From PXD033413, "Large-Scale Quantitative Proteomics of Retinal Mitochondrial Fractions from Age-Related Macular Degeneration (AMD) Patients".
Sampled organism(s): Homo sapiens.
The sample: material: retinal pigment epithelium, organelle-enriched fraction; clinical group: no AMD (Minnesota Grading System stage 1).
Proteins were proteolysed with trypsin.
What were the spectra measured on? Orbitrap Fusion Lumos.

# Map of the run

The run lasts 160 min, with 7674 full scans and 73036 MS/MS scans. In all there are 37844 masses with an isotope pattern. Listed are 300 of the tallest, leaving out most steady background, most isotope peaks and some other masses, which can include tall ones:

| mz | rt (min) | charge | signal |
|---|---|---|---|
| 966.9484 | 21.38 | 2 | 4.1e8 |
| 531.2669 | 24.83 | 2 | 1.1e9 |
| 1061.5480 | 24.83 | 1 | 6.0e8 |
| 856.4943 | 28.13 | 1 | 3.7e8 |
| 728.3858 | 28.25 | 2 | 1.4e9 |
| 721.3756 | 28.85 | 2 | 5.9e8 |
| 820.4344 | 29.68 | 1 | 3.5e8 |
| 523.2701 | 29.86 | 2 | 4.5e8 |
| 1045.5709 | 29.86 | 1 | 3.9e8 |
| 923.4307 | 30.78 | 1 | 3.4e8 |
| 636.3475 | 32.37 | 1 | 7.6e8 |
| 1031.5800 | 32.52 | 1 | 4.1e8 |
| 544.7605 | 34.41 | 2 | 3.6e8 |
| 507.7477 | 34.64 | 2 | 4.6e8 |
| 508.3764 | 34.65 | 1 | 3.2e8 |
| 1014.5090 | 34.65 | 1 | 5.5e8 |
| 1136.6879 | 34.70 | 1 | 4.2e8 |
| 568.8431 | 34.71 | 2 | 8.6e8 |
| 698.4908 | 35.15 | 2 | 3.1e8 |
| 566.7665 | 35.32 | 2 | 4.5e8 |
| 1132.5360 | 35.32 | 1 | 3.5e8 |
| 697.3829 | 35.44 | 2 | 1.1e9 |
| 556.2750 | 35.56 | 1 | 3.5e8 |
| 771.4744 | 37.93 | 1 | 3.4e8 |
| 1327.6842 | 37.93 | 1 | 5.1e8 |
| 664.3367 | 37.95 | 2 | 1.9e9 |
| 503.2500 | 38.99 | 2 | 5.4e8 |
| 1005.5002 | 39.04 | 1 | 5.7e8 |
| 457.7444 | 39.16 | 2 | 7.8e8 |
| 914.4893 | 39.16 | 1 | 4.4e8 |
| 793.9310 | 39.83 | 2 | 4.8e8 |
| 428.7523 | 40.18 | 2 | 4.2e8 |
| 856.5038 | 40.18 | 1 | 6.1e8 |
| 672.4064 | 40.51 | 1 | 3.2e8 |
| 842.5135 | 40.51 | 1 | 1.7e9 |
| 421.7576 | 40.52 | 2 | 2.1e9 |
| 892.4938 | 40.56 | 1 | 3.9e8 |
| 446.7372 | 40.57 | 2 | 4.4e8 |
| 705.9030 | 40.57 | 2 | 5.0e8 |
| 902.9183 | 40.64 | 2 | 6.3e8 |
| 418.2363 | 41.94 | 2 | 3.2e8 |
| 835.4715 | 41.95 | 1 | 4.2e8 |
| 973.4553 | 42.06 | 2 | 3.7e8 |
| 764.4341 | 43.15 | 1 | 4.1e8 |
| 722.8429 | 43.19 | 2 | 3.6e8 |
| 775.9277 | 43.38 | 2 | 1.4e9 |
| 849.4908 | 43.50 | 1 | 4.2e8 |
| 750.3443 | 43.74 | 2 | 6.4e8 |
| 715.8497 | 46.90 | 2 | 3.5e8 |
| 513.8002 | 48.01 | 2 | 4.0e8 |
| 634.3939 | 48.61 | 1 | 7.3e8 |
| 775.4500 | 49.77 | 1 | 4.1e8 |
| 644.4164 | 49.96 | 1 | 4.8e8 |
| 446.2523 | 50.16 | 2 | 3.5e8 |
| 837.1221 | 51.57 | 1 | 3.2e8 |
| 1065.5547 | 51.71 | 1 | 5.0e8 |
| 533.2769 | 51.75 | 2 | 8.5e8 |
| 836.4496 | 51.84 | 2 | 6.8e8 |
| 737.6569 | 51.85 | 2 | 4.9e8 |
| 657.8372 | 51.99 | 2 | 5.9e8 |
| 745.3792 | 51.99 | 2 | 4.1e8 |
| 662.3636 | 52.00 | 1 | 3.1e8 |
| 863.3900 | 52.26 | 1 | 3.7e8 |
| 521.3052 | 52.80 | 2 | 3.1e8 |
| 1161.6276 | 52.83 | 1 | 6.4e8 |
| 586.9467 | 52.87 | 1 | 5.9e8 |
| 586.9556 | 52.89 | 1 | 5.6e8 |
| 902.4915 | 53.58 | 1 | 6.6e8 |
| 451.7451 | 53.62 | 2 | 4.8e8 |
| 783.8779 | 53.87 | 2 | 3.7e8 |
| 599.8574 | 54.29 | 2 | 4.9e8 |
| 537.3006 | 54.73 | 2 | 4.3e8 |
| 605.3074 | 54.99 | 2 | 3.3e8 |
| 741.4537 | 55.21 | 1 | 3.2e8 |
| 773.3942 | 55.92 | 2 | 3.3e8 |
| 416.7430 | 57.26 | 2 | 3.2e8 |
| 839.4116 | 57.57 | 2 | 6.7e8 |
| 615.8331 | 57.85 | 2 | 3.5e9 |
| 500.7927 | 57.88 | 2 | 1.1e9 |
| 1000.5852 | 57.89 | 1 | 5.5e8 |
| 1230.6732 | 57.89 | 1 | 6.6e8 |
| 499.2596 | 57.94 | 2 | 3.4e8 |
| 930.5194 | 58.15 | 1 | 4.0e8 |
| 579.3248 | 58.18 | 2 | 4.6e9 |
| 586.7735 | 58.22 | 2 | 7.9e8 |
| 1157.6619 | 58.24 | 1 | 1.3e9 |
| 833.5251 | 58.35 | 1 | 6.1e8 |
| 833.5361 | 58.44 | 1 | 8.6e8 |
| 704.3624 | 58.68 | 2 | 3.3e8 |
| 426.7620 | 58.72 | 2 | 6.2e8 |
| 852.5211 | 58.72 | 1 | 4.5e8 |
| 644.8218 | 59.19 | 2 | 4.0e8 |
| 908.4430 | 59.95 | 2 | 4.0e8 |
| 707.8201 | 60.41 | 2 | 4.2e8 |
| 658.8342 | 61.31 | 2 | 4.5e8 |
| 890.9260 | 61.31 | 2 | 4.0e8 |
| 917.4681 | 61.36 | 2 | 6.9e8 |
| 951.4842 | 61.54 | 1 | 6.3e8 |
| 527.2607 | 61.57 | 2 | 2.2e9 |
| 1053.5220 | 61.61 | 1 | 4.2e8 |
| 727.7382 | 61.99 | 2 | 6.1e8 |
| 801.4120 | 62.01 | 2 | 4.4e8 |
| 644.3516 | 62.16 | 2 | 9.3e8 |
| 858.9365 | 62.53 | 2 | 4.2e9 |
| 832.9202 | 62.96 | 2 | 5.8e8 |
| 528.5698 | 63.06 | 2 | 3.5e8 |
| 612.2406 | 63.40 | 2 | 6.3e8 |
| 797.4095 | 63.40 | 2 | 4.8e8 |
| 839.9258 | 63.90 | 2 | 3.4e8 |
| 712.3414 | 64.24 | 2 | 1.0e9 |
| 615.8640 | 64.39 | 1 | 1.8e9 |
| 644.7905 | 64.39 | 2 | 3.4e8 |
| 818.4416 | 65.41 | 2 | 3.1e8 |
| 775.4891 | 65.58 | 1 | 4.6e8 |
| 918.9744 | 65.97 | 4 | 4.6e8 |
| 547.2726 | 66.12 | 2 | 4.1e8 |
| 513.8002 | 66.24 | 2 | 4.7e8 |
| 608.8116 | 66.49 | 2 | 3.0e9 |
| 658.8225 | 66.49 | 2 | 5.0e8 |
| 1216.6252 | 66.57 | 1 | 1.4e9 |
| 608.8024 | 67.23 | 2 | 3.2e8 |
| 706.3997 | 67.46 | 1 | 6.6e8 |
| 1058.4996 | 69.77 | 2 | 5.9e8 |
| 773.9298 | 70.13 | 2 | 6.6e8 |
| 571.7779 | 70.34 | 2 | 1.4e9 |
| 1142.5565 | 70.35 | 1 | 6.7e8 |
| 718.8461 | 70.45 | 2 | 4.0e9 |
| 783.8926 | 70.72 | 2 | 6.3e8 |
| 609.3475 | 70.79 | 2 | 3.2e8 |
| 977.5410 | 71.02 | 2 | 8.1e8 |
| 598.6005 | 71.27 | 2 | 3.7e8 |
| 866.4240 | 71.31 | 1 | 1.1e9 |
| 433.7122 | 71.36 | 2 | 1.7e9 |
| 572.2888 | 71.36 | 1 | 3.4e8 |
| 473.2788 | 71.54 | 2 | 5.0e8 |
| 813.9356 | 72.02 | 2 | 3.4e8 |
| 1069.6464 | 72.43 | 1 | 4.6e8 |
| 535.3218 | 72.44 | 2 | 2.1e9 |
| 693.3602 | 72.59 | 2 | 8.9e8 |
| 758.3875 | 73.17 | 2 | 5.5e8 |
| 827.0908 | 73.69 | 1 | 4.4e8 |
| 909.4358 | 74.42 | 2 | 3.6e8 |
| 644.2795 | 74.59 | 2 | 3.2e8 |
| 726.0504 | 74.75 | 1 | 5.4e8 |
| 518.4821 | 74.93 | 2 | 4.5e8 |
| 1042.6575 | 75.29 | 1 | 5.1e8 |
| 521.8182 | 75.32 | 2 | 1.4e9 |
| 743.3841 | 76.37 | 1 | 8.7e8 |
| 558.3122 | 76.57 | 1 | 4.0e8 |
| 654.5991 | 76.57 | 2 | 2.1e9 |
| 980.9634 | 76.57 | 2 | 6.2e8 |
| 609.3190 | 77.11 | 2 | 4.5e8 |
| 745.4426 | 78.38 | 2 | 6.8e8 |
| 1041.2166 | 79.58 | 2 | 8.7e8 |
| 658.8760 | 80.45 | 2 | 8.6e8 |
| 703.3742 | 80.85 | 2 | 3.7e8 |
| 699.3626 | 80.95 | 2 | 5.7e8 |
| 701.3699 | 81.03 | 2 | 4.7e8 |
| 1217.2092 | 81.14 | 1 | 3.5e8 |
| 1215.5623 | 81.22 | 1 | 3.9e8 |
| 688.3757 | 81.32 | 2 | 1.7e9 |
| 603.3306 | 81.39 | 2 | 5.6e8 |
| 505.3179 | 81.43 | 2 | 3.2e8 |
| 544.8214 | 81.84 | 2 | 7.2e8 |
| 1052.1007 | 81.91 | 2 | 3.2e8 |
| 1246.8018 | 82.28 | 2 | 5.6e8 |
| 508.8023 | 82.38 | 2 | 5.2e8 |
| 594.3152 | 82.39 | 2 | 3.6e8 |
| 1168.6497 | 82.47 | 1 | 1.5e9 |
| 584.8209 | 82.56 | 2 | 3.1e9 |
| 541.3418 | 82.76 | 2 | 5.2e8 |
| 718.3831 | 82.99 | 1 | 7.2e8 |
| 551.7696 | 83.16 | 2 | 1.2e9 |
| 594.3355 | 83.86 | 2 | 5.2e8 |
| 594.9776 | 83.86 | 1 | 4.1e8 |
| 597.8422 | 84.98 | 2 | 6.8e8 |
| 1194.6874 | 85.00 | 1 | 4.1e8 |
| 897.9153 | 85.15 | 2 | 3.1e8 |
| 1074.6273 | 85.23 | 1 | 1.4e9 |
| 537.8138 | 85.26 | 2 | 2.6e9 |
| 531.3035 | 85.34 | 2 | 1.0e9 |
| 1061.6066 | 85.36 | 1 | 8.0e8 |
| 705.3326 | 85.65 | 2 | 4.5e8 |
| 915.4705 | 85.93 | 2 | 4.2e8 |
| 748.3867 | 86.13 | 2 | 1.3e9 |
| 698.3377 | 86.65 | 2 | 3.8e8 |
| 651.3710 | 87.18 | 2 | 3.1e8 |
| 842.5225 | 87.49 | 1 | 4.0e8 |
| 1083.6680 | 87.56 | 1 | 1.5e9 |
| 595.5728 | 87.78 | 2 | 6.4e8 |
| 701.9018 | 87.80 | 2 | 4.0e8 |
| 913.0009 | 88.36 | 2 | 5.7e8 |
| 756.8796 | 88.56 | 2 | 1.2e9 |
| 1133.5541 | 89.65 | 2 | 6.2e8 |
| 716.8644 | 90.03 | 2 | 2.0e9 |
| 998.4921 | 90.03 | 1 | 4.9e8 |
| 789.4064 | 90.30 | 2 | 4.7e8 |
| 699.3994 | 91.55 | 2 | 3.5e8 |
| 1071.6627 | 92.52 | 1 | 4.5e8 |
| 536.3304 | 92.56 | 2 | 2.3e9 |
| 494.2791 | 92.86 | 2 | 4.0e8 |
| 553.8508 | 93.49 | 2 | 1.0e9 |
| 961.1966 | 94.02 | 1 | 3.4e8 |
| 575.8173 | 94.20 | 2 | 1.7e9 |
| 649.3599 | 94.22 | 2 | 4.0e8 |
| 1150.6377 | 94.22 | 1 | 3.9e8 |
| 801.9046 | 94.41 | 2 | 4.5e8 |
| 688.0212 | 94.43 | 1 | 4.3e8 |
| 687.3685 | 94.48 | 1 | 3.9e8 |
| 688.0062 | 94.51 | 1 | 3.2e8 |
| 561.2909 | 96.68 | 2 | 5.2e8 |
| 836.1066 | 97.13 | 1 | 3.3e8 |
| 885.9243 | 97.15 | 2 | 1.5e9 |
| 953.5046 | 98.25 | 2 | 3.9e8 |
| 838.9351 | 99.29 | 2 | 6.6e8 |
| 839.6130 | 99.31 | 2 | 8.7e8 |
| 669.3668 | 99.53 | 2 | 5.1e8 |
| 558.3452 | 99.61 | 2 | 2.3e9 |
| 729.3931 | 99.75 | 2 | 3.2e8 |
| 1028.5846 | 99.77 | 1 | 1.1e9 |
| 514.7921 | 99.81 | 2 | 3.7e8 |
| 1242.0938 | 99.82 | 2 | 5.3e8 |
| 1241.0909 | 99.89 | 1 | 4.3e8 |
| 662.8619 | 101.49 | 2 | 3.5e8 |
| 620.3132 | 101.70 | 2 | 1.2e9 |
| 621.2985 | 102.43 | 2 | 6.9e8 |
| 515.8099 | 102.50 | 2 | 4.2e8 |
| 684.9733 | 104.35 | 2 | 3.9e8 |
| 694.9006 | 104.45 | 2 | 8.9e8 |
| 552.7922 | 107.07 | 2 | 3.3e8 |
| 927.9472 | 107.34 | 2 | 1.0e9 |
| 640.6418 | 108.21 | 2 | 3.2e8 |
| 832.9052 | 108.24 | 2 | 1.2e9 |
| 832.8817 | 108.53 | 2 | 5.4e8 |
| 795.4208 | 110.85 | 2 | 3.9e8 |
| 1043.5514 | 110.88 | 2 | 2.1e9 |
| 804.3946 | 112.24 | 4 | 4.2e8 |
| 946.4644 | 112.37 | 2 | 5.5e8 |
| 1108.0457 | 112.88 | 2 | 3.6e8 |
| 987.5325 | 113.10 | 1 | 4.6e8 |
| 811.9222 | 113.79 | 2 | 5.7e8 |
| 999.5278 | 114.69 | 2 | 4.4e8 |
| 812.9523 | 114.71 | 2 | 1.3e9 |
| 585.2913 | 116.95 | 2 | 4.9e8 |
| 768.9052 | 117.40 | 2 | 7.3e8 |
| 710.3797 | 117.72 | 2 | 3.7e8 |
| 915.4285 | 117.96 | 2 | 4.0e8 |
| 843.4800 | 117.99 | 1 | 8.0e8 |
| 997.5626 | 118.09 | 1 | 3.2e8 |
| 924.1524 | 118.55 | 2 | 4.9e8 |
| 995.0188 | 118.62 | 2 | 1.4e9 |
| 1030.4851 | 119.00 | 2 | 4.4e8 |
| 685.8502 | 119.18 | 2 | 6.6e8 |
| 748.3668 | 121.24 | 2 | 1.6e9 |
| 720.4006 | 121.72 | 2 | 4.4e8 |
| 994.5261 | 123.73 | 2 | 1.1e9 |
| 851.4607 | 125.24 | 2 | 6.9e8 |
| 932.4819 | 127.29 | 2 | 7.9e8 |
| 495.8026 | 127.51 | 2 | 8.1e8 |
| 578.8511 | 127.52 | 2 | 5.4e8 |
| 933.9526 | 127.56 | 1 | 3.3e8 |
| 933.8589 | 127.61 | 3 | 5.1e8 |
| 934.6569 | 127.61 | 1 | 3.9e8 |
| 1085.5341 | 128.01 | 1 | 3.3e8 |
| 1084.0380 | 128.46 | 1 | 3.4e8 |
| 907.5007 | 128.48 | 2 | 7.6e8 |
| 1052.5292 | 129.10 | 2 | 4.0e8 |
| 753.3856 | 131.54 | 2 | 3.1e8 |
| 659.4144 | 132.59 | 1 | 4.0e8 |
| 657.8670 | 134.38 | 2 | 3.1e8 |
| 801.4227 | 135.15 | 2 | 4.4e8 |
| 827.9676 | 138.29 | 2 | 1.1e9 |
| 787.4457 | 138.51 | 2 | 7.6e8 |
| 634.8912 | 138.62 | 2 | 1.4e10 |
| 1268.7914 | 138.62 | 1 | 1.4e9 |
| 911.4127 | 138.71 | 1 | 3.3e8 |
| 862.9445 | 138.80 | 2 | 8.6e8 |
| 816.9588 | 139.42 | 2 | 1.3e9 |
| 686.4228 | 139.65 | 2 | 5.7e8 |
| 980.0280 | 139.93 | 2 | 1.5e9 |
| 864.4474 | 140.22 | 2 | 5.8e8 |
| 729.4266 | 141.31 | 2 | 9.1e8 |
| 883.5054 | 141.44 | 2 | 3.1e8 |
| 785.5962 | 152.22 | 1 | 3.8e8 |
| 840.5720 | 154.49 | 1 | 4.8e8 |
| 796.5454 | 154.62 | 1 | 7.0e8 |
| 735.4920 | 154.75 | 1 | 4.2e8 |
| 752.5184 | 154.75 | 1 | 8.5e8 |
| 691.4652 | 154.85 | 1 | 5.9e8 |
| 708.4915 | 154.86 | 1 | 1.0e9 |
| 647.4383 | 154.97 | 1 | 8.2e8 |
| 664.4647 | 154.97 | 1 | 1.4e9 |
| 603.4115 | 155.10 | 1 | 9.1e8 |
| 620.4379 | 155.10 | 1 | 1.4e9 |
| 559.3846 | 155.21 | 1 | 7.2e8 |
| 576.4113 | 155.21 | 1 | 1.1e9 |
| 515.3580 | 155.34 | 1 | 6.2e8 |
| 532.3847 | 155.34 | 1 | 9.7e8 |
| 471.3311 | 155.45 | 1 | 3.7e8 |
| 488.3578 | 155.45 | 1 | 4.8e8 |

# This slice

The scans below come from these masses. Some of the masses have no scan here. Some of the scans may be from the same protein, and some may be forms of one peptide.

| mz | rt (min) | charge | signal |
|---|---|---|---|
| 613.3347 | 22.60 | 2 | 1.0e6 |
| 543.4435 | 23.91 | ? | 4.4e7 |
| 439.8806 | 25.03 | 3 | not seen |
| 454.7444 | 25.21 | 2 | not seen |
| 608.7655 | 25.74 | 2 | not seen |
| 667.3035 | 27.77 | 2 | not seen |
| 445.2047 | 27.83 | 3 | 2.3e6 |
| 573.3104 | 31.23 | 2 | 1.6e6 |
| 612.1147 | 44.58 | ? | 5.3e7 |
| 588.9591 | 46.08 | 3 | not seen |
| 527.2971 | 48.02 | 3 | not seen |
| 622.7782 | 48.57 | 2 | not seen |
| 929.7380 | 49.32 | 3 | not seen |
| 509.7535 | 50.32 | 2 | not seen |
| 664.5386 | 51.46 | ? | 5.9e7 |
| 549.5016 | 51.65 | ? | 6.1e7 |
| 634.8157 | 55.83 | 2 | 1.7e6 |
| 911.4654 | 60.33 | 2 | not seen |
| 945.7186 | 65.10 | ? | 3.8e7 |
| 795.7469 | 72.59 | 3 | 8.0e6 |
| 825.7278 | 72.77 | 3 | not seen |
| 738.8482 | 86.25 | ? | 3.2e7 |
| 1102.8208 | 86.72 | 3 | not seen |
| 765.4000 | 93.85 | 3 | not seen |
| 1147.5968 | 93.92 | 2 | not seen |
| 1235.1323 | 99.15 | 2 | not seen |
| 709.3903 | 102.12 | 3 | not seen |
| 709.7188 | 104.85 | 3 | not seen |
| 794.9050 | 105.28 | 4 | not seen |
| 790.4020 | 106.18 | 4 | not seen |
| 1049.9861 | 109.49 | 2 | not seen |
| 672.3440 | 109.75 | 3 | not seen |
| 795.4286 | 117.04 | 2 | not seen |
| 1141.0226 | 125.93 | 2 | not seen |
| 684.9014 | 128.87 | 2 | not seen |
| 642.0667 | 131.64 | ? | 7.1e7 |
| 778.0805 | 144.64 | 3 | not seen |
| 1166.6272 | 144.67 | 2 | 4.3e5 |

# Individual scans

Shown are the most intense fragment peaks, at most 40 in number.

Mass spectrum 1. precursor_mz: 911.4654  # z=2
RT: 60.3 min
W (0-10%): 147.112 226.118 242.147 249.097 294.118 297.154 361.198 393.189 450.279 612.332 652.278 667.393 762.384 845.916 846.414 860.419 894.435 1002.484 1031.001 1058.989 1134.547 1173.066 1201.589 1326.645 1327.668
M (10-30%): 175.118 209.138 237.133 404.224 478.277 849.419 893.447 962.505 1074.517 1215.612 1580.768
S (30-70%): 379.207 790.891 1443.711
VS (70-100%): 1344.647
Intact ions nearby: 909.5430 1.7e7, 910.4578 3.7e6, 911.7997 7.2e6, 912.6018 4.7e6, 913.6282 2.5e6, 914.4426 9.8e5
Matched peaks:
- y13, 1344.647
- y14, 1443.711
- b3, 379.207
- y15++, 790.891
- internal HV-CO, 209.138
- y12, 1215.612
- y15, 1580.768
- internal HV, 237.133
- y8, 849.419
- y9, 962.505
- y1, 175.118
- b4, 478.277
- y4, 404.224
- y16-NH3++, 846.414
- b3-H2O, 361.198
- y7, 762.384
- b2, 242.147
- b8, 860.419
- a4, 450.279
- y16-H2O++, 845.916
- y13-H2O, 1326.645
Likeliest peptide: LQHVED(-h2o)GVLSMQVASAR
Match probability: 85%
Protein: Cytoskeleton-associated protein 4 (CKAP4, Q07065)

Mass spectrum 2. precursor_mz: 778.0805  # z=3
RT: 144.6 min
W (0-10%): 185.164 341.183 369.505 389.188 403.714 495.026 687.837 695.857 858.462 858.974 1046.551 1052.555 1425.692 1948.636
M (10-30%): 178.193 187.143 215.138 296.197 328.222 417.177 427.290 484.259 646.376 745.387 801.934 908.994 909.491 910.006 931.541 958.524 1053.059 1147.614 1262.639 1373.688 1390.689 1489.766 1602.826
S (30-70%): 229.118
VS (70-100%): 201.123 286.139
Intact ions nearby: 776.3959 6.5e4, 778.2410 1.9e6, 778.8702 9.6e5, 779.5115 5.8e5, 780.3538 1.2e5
Matched peaks:
- a2, 201.123
- b3, 286.139
- b2, 229.118
- y12, 1390.689
- y11, 1262.639
- y16++ isotope, 909.491
- y13, 1489.766
- y13++, 745.387
- y17++, 958.524
- y5, 646.376
- b4, 417.177
- internal TIL, 328.222
- internal TI-CO, 187.143
- y8, 931.541
- y12-NH3, 1373.688
- y14++, 801.934
- internal VTIL, 427.290
- y16++, 908.994
- y14, 1602.826
- internal TI, 215.138
- y19++ isotope, 1053.059
- y10, 1147.614
- y9, 1046.551
- y15++, 858.462
- y19++, 1052.555
- y12++, 695.857
Likeliest peptide: DLGMVTILVQDTDTALKELEK
Match probability: 99%
Protein: Bifunctional epoxide hydrolase 2 (EPHX2, P34913)

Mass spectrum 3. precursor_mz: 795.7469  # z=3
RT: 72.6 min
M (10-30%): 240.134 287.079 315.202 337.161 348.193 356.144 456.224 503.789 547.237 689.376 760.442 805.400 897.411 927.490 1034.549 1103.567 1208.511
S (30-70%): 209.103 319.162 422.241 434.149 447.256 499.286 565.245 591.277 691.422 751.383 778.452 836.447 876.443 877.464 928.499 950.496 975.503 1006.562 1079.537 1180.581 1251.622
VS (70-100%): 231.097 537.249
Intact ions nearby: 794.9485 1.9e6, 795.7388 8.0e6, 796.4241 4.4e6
Matched peaks:
- y10, 1180.581
- y18++, 975.503
- y11, 1251.622
- y9, 1079.537
- b10, 1006.562
- b8, 778.452
- y8, 950.496
- b7, 691.422
- y3, 319.162
- y4, 447.256
- y7, 836.447
- y6, 689.376
- b8-H2O, 760.442
- b10++, 503.789
Likeliest peptide: KAHVLAASVEQATENFLEKGDK
Match probability: 99%
Protein: Catenin alpha-1 (CTNNA1, P35221)

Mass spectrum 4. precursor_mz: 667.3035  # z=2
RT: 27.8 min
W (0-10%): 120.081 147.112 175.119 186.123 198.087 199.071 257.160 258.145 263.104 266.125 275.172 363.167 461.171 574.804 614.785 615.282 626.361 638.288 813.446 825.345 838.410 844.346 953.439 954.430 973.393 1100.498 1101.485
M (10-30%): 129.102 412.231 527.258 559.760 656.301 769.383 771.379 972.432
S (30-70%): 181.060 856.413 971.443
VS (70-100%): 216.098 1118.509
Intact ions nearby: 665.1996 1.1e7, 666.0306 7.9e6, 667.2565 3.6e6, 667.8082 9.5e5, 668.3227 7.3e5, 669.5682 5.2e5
Matched peaks:
- b2, 216.098
- y9, 1118.509
- y8, 971.443
- y7, 856.413
- y3, 412.231
- y5, 656.301
- y6, 769.383
- y4, 527.258
- y9++, 559.760
- y1-H2O, 129.102
- y1, 147.112
- y2-NH3, 258.145
- y9-H2O, 1100.498
- b2-NH3, 199.071
- y7-H2O, 838.410
- imm(F), 120.081
- b3, 363.167
- y9-NH3, 1101.485
- y10-NH3++, 615.282
- y10-H2O++, 614.785
- internal FD, 263.104
- internal HQ, 266.125
- y2, 275.172
- y8-H2O, 953.439
- y5-H2O, 638.288
- y2-H2O, 257.160
- b4-NH3, 461.171
- b2-H2O, 198.087
Likeliest peptide: SQFDSLEDHQK
Match probability: 99%
Protein: DnaJ homolog subfamily C member 25 (DNAJC25, Q9H1X3)

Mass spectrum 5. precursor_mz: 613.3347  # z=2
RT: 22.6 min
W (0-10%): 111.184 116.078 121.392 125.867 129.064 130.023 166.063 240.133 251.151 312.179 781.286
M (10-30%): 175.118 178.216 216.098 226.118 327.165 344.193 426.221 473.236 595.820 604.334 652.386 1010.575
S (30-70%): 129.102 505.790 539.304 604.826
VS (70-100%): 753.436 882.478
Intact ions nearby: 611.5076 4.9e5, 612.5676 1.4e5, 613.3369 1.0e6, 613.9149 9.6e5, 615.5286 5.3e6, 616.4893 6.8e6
Matched peaks:
- y6, 753.436
- y7, 882.478
- y4, 539.304
- y8++, 505.790
- prec-NH3++, 604.826
- y5, 652.386
- y8, 1010.575
- b4, 473.236
- y1, 175.118
- y3, 426.221
- b2, 216.098
- b3-NH3, 327.165
- b3, 344.193
- prec-H2O++, 604.334
- y2, 312.179
Likeliest peptide: TNKETIINHR
Match probability: 99%
Protein: Low-density lipoprotein receptor-related protein 2 (LRP2, P98164)

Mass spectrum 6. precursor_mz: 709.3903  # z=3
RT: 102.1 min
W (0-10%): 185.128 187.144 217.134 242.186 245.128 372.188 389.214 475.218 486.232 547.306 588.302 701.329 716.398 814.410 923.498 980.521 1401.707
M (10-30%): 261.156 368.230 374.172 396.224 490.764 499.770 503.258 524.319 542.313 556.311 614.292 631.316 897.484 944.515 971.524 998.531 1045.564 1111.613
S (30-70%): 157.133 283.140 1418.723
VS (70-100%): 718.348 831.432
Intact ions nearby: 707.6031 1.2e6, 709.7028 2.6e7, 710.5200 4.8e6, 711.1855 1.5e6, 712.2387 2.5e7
Matched peaks:
- y7, 718.348
- y8, 831.432
- internal PGQ, 283.140
- a2, 157.133
- y13, 1418.723
- internal LPGQ, 396.224
- internal PGQLK, 524.319
- y5, 503.258
- y6, 631.316
- y18++, 971.524
- y9, 944.515
- y3, 261.156
- y10, 1045.564
- internal PFE, 374.172
- y6-NH3, 614.292
- y4, 389.214
- y7-NH3, 701.329
- b2, 185.128
- internal PF-CO, 217.134
- y8-NH3, 814.410
- y4-NH3, 372.188
- internal PFET, 475.218
- internal PF, 245.128
- y5-NH3, 486.232
- y13-NH3, 1401.707
- internal PFETL, 588.302
- internal LK, 242.186
Likeliest peptide: ALPGQLKPFETLLSQNQGGK
Match probability: 99%
Protein: Glutathione S-transferase P (GSTP1, P09211)

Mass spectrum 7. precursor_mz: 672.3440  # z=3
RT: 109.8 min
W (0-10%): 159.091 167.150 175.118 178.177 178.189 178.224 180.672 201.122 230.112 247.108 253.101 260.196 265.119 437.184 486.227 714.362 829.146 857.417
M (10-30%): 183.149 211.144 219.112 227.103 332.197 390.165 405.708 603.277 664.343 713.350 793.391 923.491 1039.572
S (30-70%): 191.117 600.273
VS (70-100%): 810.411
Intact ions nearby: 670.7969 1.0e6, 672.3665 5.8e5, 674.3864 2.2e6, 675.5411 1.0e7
Matched peaks:
- y8, 810.411
- a2, 191.117
- y6, 600.273
- internal LP-CO, 183.149
- y8++, 405.708
- b2, 219.112
- internal PE, 227.103
- b3, 332.197
- y9, 923.491
- internal LP, 211.144
- internal PEY, 390.165
- y8-NH3, 793.391
- y7, 713.350
- internal PEYVN, 603.277
- y5, 486.227
Likeliest peptide: AFLASPEYVNLPINGNGKQ(-nh3)
Match probability: 25%
Could also be: AFLASPEYVNLPINGN(-nh3)GKQ (confidence 10%)
The peaks do not settle the modification site.
Protein: Glutathione S-transferase P (GSTP1, P09211), if the peptide is right

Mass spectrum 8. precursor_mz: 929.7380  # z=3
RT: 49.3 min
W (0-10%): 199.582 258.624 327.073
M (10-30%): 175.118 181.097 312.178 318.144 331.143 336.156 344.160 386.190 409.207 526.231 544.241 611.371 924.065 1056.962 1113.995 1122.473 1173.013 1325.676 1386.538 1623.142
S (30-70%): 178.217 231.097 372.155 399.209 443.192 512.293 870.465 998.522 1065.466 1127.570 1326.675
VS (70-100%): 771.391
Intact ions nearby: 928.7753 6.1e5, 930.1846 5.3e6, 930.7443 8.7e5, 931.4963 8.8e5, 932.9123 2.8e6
Matched peaks:
- y6, 771.391
- y7, 870.465
- y18++, 1065.466
- b4, 443.192
- y4, 512.293
- y3, 399.209
- b3, 372.155
- y8, 998.522
- y9, 1127.570
- b5-H2O, 526.231
- y1, 175.118
- b5, 544.241
- a3, 344.160
- internal YAT-H2O, 318.144
- y18-NH3++, 1056.962
- y2, 312.178
- y20++, 1173.013
- internal YAT, 336.156
- prec-NH3+++, 924.065
- a2, 181.097
Likeliest peptide: (pyro)-QPYATNPC(cam)KDNNGGC(cam)EQVC(cam)VLSHR
Match probability: 99%
Protein: Low-density lipoprotein receptor-related protein 2 (LRP2, P98164)

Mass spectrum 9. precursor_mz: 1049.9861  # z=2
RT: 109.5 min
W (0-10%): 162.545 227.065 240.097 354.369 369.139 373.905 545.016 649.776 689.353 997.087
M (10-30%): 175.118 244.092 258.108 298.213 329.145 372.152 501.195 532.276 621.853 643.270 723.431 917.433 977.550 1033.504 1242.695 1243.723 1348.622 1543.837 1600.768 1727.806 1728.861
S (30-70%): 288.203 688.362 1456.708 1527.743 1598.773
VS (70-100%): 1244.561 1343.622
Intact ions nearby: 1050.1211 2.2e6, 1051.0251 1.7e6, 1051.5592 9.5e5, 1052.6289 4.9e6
Matched peaks:
- y12, 1343.622
- y11, 1244.561
- y13, 1456.708
- y2, 288.203
- y14, 1527.743
- y6, 688.362
- y15, 1598.773
- b2, 244.092
- y16, 1727.806
- internal QE, 258.108
- b4, 501.195
- y8, 917.433
- b3, 372.152
- internal QEA, 329.145
- y1, 175.118
- b6, 643.270
- y4, 532.276
- internal QE-H2O, 240.097
- b2-NH3, 227.065
Likeliest peptide: DQQEAALVD(-h2o)MVNDGVEDLR
Match probability: 80%
Protein: Glutathione S-transferase P (GSTP1, P09211), if the peptide is right

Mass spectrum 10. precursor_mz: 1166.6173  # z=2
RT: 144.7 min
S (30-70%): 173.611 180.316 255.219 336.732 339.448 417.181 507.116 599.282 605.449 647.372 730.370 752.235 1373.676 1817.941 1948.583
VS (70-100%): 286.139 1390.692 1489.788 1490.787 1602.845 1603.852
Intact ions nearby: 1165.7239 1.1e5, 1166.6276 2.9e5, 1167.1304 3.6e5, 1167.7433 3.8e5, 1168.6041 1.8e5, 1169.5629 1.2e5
The same neutral mass as scan 2, at another charge and at about the same time. Recurring here: that scan's b3, b4, y12, y13 and y14.
Matched peaks:
- y14 isotope, 1603.852
- y13 isotope, 1490.787
- y13, 1489.788
- y14, 1602.845
- b3, 286.139
- y12, 1390.692
- y12-NH3, 1373.676
- b6-H2O, 599.282
- b7, 730.370
- b4, 417.181
Likeliest peptide: DLGMVTILVQDTDTALKELEK
Match probability: 90%
Protein: Bifunctional epoxide hydrolase 2 (EPHX2, P34913)

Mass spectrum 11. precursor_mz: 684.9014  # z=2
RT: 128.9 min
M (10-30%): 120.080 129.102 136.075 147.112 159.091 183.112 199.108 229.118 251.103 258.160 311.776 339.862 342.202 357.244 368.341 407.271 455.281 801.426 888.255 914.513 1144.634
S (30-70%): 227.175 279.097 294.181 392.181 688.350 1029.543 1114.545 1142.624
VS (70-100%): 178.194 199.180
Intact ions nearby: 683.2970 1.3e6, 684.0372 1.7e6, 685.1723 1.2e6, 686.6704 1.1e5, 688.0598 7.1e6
Matched peaks:
- a2, 199.180
- y10, 1142.624
- y9, 1029.543
- b2, 227.175
- y6, 688.350
- y1-H2O, 129.102
- internal ILD, 342.202
- y7, 801.426
- y1, 147.112
- y8, 914.513
- y3, 357.244
- b4, 455.281
- internal LD, 229.118
Likeliest peptide: IILDLISES(fo)PIK
Match probability: 45%
Could also be: IILDLIS(fo)ESPIK (confidence 45%)
The peaks do not settle the modification site.
Protein: Heterogeneous nuclear ribonucleoprotein K (HNRNPK, P61978)

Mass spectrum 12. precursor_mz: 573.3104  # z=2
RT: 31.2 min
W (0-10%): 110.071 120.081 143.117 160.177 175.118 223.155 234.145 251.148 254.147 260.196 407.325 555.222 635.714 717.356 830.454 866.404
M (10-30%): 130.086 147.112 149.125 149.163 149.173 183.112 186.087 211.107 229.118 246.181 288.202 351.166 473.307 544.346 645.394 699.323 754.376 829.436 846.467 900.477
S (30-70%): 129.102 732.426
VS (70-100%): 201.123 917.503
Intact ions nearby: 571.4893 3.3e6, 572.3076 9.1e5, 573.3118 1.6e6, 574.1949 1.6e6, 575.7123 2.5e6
Matched peaks:
- a2, 201.123
- y9, 917.503
- y1-H2O, 129.102
- y7, 732.426
- b2, 229.118
- y8, 846.467
- y1, 147.112
- y6, 645.394
- y5, 544.346
- internal AN, 186.087
- b2-H2O, 211.107
- y4, 473.307
- y1-NH3, 130.086
- y8-NH3, 829.436
- y2, 246.181
- y9-NH3, 900.477
Likeliest peptide: EVANSTANLVK
Match probability: 99%
Protein: Talin-1 (TLN1, Q9Y490) (or a close relative)

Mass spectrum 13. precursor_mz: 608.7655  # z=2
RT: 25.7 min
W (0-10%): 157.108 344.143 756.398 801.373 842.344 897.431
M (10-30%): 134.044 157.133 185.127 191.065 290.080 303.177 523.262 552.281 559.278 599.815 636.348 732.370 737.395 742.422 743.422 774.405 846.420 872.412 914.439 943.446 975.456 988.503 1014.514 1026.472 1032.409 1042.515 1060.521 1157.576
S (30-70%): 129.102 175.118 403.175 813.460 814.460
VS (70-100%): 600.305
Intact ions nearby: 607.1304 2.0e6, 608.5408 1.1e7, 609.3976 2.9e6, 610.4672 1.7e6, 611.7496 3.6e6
Matched peaks:
- y2, 191.065
- a2, 157.133
- y1, 134.044
- b2, 185.127
- b7, 737.395
- b5, 523.262
- b6, 636.348
- y9, 1032.409
- b9, 1026.472
- b8, 897.431
Likeliest peptide: LASNHLTC(cam)EGD
Match probability: 99%
Protein: Low-density lipoprotein receptor-related protein 2 (LRP2, P98164)

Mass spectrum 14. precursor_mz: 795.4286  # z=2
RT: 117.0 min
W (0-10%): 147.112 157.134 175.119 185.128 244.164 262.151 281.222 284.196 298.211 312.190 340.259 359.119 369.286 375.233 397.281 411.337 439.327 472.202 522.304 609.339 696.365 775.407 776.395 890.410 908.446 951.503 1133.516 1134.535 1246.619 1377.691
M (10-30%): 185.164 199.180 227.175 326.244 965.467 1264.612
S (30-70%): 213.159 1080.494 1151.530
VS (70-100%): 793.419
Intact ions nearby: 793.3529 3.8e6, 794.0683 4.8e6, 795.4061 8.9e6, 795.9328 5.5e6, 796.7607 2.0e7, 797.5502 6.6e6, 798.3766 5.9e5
Matched peaks:
- y7, 793.419
- b2, 213.159
- y11, 1151.530
- y10, 1080.494
- y12, 1264.612
- a2, 185.164
- b3, 326.244
- y9, 965.467
- internal LI-CO, 199.180
- internal LI, 227.175
- y13, 1377.691
- y8, 908.446
- y1, 175.119
- internal LA, 185.128
- y4, 522.304
- y2, 262.151
- y11-H2O, 1133.516
- y7-H2O, 775.407
- b4, 439.327
- internal ILA, 298.211
- internal LIL, 340.259
- y7-NH3, 776.395
- y6, 696.365
- internal ADGD, 359.119
- y3, 375.233
- internal LA-CO, 157.134
- y5, 609.339
Likeliest peptide: VLILADGDPSSFLSR
Match probability: 99%
Protein: Spermatogenesis-associated protein 20 (SPATA20, Q8TB22)

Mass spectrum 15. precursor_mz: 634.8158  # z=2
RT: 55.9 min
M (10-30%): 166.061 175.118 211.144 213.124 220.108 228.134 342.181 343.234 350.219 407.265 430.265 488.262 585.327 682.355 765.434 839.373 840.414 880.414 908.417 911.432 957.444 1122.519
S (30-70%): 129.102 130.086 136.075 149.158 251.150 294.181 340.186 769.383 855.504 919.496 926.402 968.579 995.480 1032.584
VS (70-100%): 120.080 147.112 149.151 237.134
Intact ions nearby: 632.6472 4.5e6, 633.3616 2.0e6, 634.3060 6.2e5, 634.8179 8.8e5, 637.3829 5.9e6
Matched peaks:
- imm(F), 120.080
- y1, 147.112
- y7, 769.383
- b8, 926.402
- y1-H2O, 129.102
- y1-NH3, 130.086
- b7, 839.373
- y4, 430.265
- b10, 1122.519
- y8-NH3, 880.414
- y3, 343.234
- y6, 682.355
Likeliest peptide: (pyro)-QLFQSHDSPVK
Match probability: 99%
Protein: DmX-like protein 1 (DMXL1, Q9Y485)

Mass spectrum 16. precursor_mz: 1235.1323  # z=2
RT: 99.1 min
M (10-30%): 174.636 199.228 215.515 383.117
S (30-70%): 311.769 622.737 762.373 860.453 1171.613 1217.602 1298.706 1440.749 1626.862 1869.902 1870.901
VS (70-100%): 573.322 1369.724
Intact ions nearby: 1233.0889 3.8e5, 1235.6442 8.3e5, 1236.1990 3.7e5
Matched peaks:
- y5, 573.322
- y13, 1369.724
- y15, 1626.862
- y14, 1440.749
- y17 isotope, 1870.901
- y12, 1298.706
- y17, 1869.902
Likeliest peptide: SALQSINEWAAQTTD(-h2o)GKLPEVTK
Match probability: 20%
Could also be: SALQSINEWAAQT(-h2o)TDGKLPEVTK (confidence 10%); SALQSINEWAAQTT(-h2o)DGKLPEVTK (confidence 10%)
The peaks do not settle the modification site.
Protein: Serpin H1 (SERPINH1, P50454), if the peptide is right

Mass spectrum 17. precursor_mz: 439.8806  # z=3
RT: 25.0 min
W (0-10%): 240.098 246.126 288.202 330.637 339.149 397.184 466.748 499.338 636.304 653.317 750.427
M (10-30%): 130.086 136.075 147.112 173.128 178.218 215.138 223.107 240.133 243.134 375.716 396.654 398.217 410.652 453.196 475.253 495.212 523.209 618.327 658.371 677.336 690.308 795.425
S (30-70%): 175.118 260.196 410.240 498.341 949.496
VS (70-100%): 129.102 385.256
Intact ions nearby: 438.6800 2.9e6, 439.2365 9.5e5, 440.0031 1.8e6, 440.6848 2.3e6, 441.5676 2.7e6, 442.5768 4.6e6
Matched peaks:
- y3, 385.256
- y1, 175.118
- y4, 498.341
- y5, 658.371
- b6++, 410.652
- y6++, 398.217
- y6, 795.425
- a4, 495.212
- b4, 523.209
- y2, 288.202
- b5++, 330.637
- y7++, 466.748
Likeliest peptide: C(cam)KN(-nh3)HHC(cam)IPLR
Match probability: 70%
Protein: Low-density lipoprotein receptor-related protein 2 (LRP2, P98164), if the peptide is right

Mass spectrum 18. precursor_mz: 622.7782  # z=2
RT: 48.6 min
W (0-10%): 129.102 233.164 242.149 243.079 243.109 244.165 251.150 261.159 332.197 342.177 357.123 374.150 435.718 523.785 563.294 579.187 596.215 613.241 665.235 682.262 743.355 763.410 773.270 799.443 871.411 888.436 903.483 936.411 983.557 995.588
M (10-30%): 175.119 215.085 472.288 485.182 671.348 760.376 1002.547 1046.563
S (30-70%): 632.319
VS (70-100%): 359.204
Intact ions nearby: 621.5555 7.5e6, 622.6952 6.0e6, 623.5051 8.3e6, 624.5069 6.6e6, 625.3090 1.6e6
Matched peaks:
- y3, 359.204
- y5, 632.319
- y6, 760.376
- a2, 215.085
- b4, 485.182
- y4, 472.288
- y1, 175.119
- b3, 357.123
- b5, 613.241
- b2, 243.079
- internal NQ, 243.109
- b6, 773.270
- y7, 888.436
- b5-NH3, 596.215
- y7-H2O++, 435.718
- y3-NH3, 342.177
- y6-NH3, 743.355
- y7-NH3, 871.411
Likeliest peptide: C(pyrocam)VNQQC(cam)IPSR
Match probability: 75%
Protein: Low-density lipoprotein receptor-related protein 2 (LRP2, P98164), if the peptide is right

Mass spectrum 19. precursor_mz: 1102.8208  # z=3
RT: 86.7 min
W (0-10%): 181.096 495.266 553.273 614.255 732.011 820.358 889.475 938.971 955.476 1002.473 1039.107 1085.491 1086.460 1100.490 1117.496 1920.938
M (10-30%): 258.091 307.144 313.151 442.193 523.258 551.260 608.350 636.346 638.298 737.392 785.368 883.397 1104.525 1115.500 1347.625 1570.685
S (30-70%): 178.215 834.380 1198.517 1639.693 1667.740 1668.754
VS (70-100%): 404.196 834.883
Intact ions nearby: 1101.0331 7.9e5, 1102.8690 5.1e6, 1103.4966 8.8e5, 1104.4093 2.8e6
Against scan 13, this peptide measures about 2089.92 Da heavier. The peaks in common include that scan's b5, b6 and b7.
Matched peaks:
- y3, 404.196
- y14++ isotope, 834.883
- b11, 1198.517
- y14++, 834.380
- y14 isotope, 1668.754
- b15, 1639.693
- y14, 1667.740
- b6, 636.346
- y13, 1570.685
- internal PC(cam), 258.091
- y6, 785.368
- b7, 737.392
- internal PTNE, 442.193
- y5, 638.298
- y9, 1115.500
- y2, 307.144
- a6, 608.350
- b5, 523.258
- internal PTN, 313.151
- y4, 551.260
- y8, 955.476
- a5, 495.266
- b15++, 820.358
Likeliest peptide: LASNHLTC(cam)EGDPTNEPPTEQC(cam)GLFSFPC(cam)K
Match probability: 90%
Protein: Low-density lipoprotein receptor-related protein 2 (LRP2, P98164)

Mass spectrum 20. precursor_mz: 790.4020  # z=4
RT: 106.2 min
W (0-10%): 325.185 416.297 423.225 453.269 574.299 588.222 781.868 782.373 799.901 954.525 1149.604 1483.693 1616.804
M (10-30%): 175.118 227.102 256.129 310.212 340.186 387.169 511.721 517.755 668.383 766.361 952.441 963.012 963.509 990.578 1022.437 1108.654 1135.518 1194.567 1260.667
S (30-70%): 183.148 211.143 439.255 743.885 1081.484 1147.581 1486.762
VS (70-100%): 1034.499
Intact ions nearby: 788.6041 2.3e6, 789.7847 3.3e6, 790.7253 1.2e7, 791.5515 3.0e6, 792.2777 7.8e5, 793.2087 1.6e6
Matched peaks:
- y9, 1034.499
- y13, 1486.762
- internal PI-CO, 183.148
- internal PI, 211.143
- y13++, 743.885
- y10, 1147.581
- internal PIVE, 439.255
- internal PEI, 340.186
- internal IVP, 310.212
- y17++ isotope, 963.509
- internal EP, 227.102
- b9, 1022.437
- y17++, 963.012
- y5, 668.383
- y9++, 517.755
- y11, 1260.667
- y1, 175.118
- b10, 1135.518
- y3, 416.297
- y10++, 574.299
- internal PEIL, 453.269
Likeliest peptide: YASIC(cam)QQNGIVPIVEPEILPD(-h2o)GDHDLKR
Match probability: 20%
Could also be: YASIC(cam)QQNGIVPIVEPEILPDGD(-h2o)HDLKR (confidence 20%)
The peaks do not settle the modification site.
Protein: Fructose-bisphosphate aldolase A (ALDOA, P04075) (or a close relative), if the peptide is right

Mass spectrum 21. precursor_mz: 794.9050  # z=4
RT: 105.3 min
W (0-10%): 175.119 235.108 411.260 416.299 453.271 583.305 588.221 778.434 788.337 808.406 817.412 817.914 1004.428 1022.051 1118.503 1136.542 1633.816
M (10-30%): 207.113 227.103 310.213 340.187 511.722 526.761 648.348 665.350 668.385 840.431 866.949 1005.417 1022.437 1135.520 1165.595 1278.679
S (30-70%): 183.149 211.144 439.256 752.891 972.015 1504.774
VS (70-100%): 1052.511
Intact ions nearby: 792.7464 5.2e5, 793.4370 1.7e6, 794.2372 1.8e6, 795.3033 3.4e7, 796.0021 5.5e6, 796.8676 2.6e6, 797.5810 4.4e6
Matched peaks:
- y9, 1052.511
- internal PI-CO, 183.149
- y13, 1504.774
- y13++, 752.891
- internal PI, 211.144
- internal PIVE, 439.256
- y17++, 972.015
- b9, 1022.437
- internal PEI, 340.187
- y10, 1165.595
- internal IVP, 310.213
- y7, 840.431
- y5, 668.385
- y9++, 526.761
- internal EP, 227.103
- y15++, 866.949
- b10, 1135.520
- internal PIVEPE, 665.350
- y17+++, 648.348
- y11, 1278.679
- a2, 207.113
- b9-NH3, 1005.417
- internal PEIL, 453.271
- y3, 416.299
- y1, 175.119
- b2, 235.108
- b9-H2O, 1004.428
- y14-H2O++, 808.406
- y14++ isotope, 817.914
- y14, 1633.816
- y10++, 583.305
- b10-NH3, 1118.503
- y14++, 817.412
Likeliest peptide: YASIC(cam)QQNGIVPIVEPEILPDGDHDLKR
Match probability: 99%
Protein: Fructose-bisphosphate aldolase A (ALDOA, P04075) (or a close relative)

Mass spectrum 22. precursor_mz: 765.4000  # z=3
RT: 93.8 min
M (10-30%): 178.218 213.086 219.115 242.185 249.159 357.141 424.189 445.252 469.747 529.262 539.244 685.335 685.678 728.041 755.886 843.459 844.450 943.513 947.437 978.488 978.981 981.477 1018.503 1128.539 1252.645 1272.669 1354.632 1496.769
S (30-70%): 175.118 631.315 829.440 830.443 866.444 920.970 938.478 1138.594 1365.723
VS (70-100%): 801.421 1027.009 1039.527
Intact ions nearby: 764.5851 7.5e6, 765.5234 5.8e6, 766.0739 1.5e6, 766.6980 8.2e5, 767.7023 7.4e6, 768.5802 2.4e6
Matched peaks:
- y20++, 1027.009
- y10, 1039.527
- y8, 801.421
- y11, 1138.594
- y9, 938.478
- y1, 175.118
- y13, 1365.723
- y6, 631.315
- y18++, 920.970
- y19++ isotope, 978.981
- y14, 1496.769
- y20-NH3++, 1018.503
- b2, 242.185
- y19++, 978.488
- y4, 445.252
- internal PD, 213.086
- y9++, 469.747
- internal PDGS, 357.141
Likeliest peptide: IKPDGSSLMNIVTHGIGENGVR
Match probability: 99%
Protein: Low-density lipoprotein receptor-related protein 2 (LRP2, P98164)

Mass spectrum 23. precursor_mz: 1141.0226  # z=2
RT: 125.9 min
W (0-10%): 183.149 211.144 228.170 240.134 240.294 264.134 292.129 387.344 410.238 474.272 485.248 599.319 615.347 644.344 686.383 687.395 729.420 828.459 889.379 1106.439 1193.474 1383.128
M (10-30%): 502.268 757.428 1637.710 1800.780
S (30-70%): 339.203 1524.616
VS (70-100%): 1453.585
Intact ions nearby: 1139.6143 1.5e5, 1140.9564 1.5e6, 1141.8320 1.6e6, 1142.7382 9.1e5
Matched peaks:
- y12, 1453.585
- y13, 1524.616
- internal PLQ, 339.203
- y14, 1637.710
- internal PLQY, 502.268
- b7, 757.428
- y15, 1800.780
- y9, 1106.439
- internal PL-CO, 183.149
- internal PL, 211.144
- b8, 828.459
- internal PLQYLA, 686.383
- y10, 1193.474
- internal PLQYL, 615.347
- b6, 644.344
- internal APLQ, 410.238
- y7, 889.379
- internal QY, 292.129
- b3, 240.134
- y3, 485.248
- internal QY-CO, 264.134
Likeliest peptide: AAPLQYLAPYSGC(cam)SMGEYFR
Match probability: 90%
Protein: ATP synthase F(1) complex subunit alpha, mitochondrial (ATP5F1A, P25705)

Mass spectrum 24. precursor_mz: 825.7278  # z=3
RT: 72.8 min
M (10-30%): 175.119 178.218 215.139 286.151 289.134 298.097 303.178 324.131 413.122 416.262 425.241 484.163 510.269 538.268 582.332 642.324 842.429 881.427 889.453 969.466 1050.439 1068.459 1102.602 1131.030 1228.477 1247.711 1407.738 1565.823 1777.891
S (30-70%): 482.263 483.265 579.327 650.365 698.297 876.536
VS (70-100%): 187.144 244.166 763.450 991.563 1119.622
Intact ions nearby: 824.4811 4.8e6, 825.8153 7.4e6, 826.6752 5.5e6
Matched peaks:
- a2, 187.144
- y9, 1119.622
- y8, 991.563
- y6, 763.450
- y7, 876.536
- y5, 650.365
- b6, 698.297
- y4, 579.327
- b2, 215.139
- y2, 303.178
- y9-NH3, 1102.602
- internal C(cam)K, 289.134
- y10, 1247.711
- y1, 175.119
- y15, 1777.891
- y19++, 1131.030
- y15++, 889.453
- internal ADH, 324.131
- internal HC(cam), 298.097
- b10, 1068.459
- y2-NH3, 286.151
- b10-H2O, 1050.439
- y16++, 969.466
- a5, 510.269
- b5, 538.268
- internal ADHC(cam), 484.163
- b11, 1228.477
- y3, 416.262
- y11, 1407.738
- y13, 1565.823
Likeliest peptide: TIADHC(cam)PDSAC(cam)KQDLLAYLQR
Match probability: 99%
Protein: Catenin alpha-1 (CTNNA1, P35221)

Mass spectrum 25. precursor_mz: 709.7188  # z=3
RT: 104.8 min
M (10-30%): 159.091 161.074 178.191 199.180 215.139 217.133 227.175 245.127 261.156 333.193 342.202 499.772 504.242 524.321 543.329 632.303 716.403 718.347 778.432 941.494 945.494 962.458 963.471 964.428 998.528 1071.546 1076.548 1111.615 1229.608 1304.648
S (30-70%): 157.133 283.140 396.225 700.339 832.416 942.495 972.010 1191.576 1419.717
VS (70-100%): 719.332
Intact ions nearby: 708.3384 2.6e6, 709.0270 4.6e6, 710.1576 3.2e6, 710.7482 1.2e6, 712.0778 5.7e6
Compared with scan 6, the neutral mass is about 0.99 Da heavier. Shared peaks include that scan's y3. Shifted by that mass: scan 6's y5 to 504.242, y6 to 632.303, y7 to 719.332, y8 to 832.416, y9 to 945.494.
Matched peaks:
- y7, 719.332
- y8, 832.416
- internal PGQ, 283.140
- a2, 157.133
- y13, 1419.717
- internal LPGQ, 396.225
- y18++, 972.010
- internal PGQLK, 524.321
- y5, 504.242
- y3, 261.156
- y6, 632.303
- y9, 945.494
- y12-H2O, 1304.648
Likeliest peptide: ALPGQLKPFETLLSQN(deam)QGGK
Match probability: 60%
Could also be: ALPGQLKPFETLLSQNQ(deam)GGK (confidence 25%)
The peaks do not settle the modification site.
Protein: Glutathione S-transferase P (GSTP1, P09211)

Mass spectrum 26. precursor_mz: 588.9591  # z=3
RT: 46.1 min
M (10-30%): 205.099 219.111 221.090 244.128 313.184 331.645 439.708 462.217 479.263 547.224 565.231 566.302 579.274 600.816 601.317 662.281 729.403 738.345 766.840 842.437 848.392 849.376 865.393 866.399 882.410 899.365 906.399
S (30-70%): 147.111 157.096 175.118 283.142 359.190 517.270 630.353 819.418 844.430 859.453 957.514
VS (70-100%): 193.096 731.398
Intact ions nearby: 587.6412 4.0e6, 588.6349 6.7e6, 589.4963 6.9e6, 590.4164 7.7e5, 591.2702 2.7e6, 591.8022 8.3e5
Matched peaks:
- y6, 731.398
- y4, 517.270
- y7, 859.453
- y5, 630.353
- y1, 175.118
- b5, 565.231
- b8, 906.399
- y7-NH3, 842.437
- y10++ isotope, 601.317
- b6++, 331.645
- b6, 662.281
- b5-H2O, 547.224
- y10++, 600.816
Likeliest peptide: PENHSPPFQTINVER
Match probability: 99%
Protein: Low-density lipoprotein receptor-related protein 2 (LRP2, P98164)

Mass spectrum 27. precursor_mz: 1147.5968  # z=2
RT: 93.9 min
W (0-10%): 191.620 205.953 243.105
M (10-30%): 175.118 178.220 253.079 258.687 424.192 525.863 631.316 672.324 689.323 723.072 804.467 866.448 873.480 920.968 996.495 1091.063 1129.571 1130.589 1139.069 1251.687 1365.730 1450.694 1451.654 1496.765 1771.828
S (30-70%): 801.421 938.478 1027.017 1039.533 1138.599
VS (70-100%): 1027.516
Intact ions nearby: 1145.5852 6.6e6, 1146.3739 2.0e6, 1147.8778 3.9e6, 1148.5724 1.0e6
The same neutral mass as scan 22, in a different charge state and at about the same time. Recurring here: scan 22's y8, y9, y10, y11, y13, y14, y18++ and y20++.
Matched peaks:
- y20++ isotope, 1027.516
- y20++, 1027.017
- y11, 1138.599
- y10, 1039.533
- y8, 801.421
- y9, 938.478
- y1, 175.118
- y13, 1365.730
- y18++, 920.968
- prec-NH3++, 1139.069
- y12, 1251.687
- y6, 631.316
- y14, 1496.765
- y21++, 1091.063
Likeliest peptide: IKPDGSSLMNIVTHGIGENGVR
Match probability: 99%
Protein: Low-density lipoprotein receptor-related protein 2 (LRP2, P98164)

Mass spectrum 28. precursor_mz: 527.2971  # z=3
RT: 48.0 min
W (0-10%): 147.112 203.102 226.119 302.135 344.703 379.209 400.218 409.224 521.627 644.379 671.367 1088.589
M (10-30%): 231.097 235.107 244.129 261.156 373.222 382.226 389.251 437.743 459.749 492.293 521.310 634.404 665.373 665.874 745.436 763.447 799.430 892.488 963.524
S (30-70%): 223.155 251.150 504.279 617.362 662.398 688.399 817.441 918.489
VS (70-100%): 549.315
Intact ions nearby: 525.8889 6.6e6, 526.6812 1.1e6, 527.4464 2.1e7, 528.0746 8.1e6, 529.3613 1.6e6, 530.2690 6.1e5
Matched peaks:
- b6, 549.315
- y6, 688.399
- b7, 662.398
- y7, 817.441
- y8, 918.489
- b2, 251.150
- y5, 617.362
- y4, 504.279
- a2, 223.155
- b8-H2O++, 373.222
- y3, 389.251
- b8-H2O, 745.436
- y2, 261.156
- b5, 492.293
- a7, 634.404
- y2-NH3, 244.129
- b8++, 382.226
- y8++, 459.749
- y13++ isotope, 665.874
- b9-H2O++, 437.743
- internal TE, 231.097
- y13++, 665.373
- b8, 763.447
- b9, 892.488
- b10, 963.524
- y7-H2O, 799.430
- y1, 147.112
- prec-NH3+++, 521.627
- y6++, 344.703
- internal TE-CO, 203.102
- y7-H2O++, 400.218
- b4, 379.209
- y10, 1088.589
- y6-NH3, 671.367
- y7++, 409.224
- internal TEA, 302.135
Likeliest peptide: HLAGLGLTEAIDKNK
Match probability: 99%
Protein: Serpin H1 (SERPINH1, P50454)

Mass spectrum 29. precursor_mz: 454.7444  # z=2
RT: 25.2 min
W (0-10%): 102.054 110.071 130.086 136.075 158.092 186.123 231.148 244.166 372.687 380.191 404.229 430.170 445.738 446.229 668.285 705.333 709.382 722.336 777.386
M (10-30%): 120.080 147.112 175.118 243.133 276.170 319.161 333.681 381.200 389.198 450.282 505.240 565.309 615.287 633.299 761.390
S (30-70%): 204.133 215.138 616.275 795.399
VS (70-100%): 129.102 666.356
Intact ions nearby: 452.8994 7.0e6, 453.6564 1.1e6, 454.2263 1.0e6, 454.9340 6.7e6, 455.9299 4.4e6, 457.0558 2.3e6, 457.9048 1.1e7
Matched peaks:
- y5, 666.356
- a2, 215.138
- y6, 795.399
- imm(F), 120.080
- b2, 243.133
- y3, 450.282
- internal FK, 276.170
- y1, 175.118
- y4, 565.309
- y6-H2O++, 389.198
- y5++, 333.681
- y6-H2O, 777.386
- prec-H2O++, 445.738
- y1-NH3, 158.092
- imm(E), 102.054
- prec-NH3++, 446.229
Likeliest peptide: LETDFKR
Match probability: 99%
Protein: Vesicle transport through interaction with t-SNAREs homolog 1A (VTI1A, Q96AJ9)

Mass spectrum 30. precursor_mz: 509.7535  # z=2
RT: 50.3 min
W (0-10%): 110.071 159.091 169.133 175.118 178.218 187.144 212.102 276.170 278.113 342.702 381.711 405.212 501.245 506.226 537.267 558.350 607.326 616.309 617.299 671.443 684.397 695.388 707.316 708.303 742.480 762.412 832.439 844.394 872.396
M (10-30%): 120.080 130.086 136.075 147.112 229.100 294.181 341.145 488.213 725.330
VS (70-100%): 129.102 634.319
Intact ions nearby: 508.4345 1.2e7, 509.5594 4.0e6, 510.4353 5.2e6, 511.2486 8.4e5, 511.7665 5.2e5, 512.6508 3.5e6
Matched peaks:
- y1-H2O, 129.102
- y5, 634.319
- y2, 294.181
- y1, 147.112
- imm(F), 120.080
- internal PNE, 341.145
- b6, 725.330
- a2, 229.100
- y1-NH3, 130.086
- internal PNEF, 488.213
- y6++, 381.711
- y4, 537.267
- internal PN, 212.102
- b6-NH3, 708.303
- y6, 762.412
- b7, 872.396
- y5-H2O, 616.309
- prec-NH3++, 501.245
- y3-H2O, 405.212
- b6-H2O, 707.316
- y2-H2O, 276.170
Likeliest peptide: C(pyrocam)IKPNEFK
Match probability: 75%
Protein: Unconventional myosin-VIIa (MYO7A, Q13402), if the peptide is right

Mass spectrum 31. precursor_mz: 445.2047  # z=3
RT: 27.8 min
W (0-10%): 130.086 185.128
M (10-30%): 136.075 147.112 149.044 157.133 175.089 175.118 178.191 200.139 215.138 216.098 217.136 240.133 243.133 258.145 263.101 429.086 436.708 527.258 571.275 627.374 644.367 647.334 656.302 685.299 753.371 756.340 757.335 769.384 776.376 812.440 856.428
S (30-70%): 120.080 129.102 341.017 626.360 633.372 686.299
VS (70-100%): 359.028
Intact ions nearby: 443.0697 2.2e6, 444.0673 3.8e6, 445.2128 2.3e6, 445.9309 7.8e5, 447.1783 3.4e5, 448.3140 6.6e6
The same neutral mass as scan 4, in a different charge state and at about the same time. Shared peaks include that scan's b2, y1, y4, y5 and y6.
Matched peaks:
- y1-H2O, 129.102
- imm(F), 120.080
- y5, 656.302
- b2, 216.098
- y1, 147.112
- y4, 527.258
- y2-NH3, 258.145
- y6, 769.384
- y1-NH3, 130.086
Likeliest peptide: SQFDSLEDHQK
Match probability: 99%
Protein: DnaJ homolog subfamily C member 25 (DNAJC25, Q9H1X3)

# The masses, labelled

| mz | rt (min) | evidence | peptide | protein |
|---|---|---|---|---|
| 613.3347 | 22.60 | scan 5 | TNKETIINHR | LRP2 |
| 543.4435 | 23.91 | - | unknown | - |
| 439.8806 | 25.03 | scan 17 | C(cam)KN(-nh3)HHC(cam)IPLR (uncertain) | LRP2, if the peptide is right |
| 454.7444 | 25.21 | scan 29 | LETDFKR | VTI1A |
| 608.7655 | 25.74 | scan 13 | LASNHLTC(cam)EGD | LRP2 |
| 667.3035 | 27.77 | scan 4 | SQFDSLEDHQK | DNAJC25 |
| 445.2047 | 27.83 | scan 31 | SQFDSLEDHQK | DNAJC25 |
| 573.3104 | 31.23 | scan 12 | EVANSTANLVK | TLN1 (or a close relative) |
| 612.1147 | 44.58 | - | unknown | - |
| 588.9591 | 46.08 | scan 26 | PENHSPPFQTINVER | LRP2 |
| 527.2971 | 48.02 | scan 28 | HLAGLGLTEAIDKNK | SERPINH1 |
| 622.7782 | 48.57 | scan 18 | C(pyrocam)VNQQC(cam)IPSR (uncertain) | LRP2, if the peptide is right |
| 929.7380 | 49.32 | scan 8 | (pyro)-QPYATNPC(cam)KDNNGGC(cam)EQVC(cam)VLSHR | LRP2 |
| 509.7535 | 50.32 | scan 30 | C(pyrocam)IKPNEFK (uncertain) | MYO7A, if the peptide is right |
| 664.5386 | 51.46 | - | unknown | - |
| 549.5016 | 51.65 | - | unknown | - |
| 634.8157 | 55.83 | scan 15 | (pyro)-QLFQSHDSPVK | DMXL1 |
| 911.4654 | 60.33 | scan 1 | LQHVED(-h2o)GVLSMQVASAR | CKAP4 |
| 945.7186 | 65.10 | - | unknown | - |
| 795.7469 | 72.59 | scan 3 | KAHVLAASVEQATENFLEKGDK | CTNNA1 |
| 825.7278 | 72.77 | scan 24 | TIADHC(cam)PDSAC(cam)KQDLLAYLQR | CTNNA1 |
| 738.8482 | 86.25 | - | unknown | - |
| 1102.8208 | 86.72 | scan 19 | LASNHLTC(cam)EGDPTNEPPTEQC(cam)GLFSFPC(cam)K | LRP2 |
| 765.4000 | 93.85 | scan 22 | IKPDGSSLMNIVTHGIGENGVR | LRP2 |
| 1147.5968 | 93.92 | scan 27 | IKPDGSSLMNIVTHGIGENGVR | LRP2 |
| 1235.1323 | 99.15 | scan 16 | SALQSINEWAAQTTD(-h2o)GKLPEVTK (only a guess) | SERPINH1, if the peptide is right |
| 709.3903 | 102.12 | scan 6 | ALPGQLKPFETLLSQNQGGK | GSTP1 |
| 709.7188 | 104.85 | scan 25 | ALPGQLKPFETLLSQN(deam)QGGK (site uncertain) | GSTP1 |
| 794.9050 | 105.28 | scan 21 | YASIC(cam)QQNGIVPIVEPEILPDGDHDLKR | ALDOA (or a close relative) |
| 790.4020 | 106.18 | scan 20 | YASIC(cam)QQNGIVPIVEPEILPD(-h2o)GDHDLKR (only a guess) | ALDOA (or a close relative), if the peptide is right |
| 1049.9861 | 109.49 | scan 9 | DQQEAALVD(-h2o)MVNDGVEDLR (uncertain) | GSTP1, if the peptide is right |
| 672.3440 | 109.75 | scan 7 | AFLASPEYVNLPINGNGKQ(-nh3) (only a guess) | GSTP1, if the peptide is right |
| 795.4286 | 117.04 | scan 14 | VLILADGDPSSFLSR | SPATA20 |
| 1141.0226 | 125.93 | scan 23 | AAPLQYLAPYSGC(cam)SMGEYFR | ATP5F1A |
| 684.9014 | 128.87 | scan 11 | IILDLISES(fo)PIK (site uncertain) | HNRNPK |
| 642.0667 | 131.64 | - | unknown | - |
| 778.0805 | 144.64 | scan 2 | DLGMVTILVQDTDTALKELEK | EPHX2 |
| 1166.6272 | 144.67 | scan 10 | DLGMVTILVQDTDTALKELEK | EPHX2 |

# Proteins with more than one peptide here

- Scans 3 and 24: 2 peptides of Catenin alpha-1 (CTNNA1, P35221). These scans cover residues 57-78 and 762-782 of its 906 residues.
- Scans 5, 8, 13, 19, 22, 26 and 27: 6 peptides of Low-density lipoprotein receptor-related protein 2 (LRP2, P98164). These scans cover residues 656-679, 1006-1034, 2127-2148, 2405-2419 and 3259-3268 of its 4655 residues. Scans 17 and 18 may belong here too.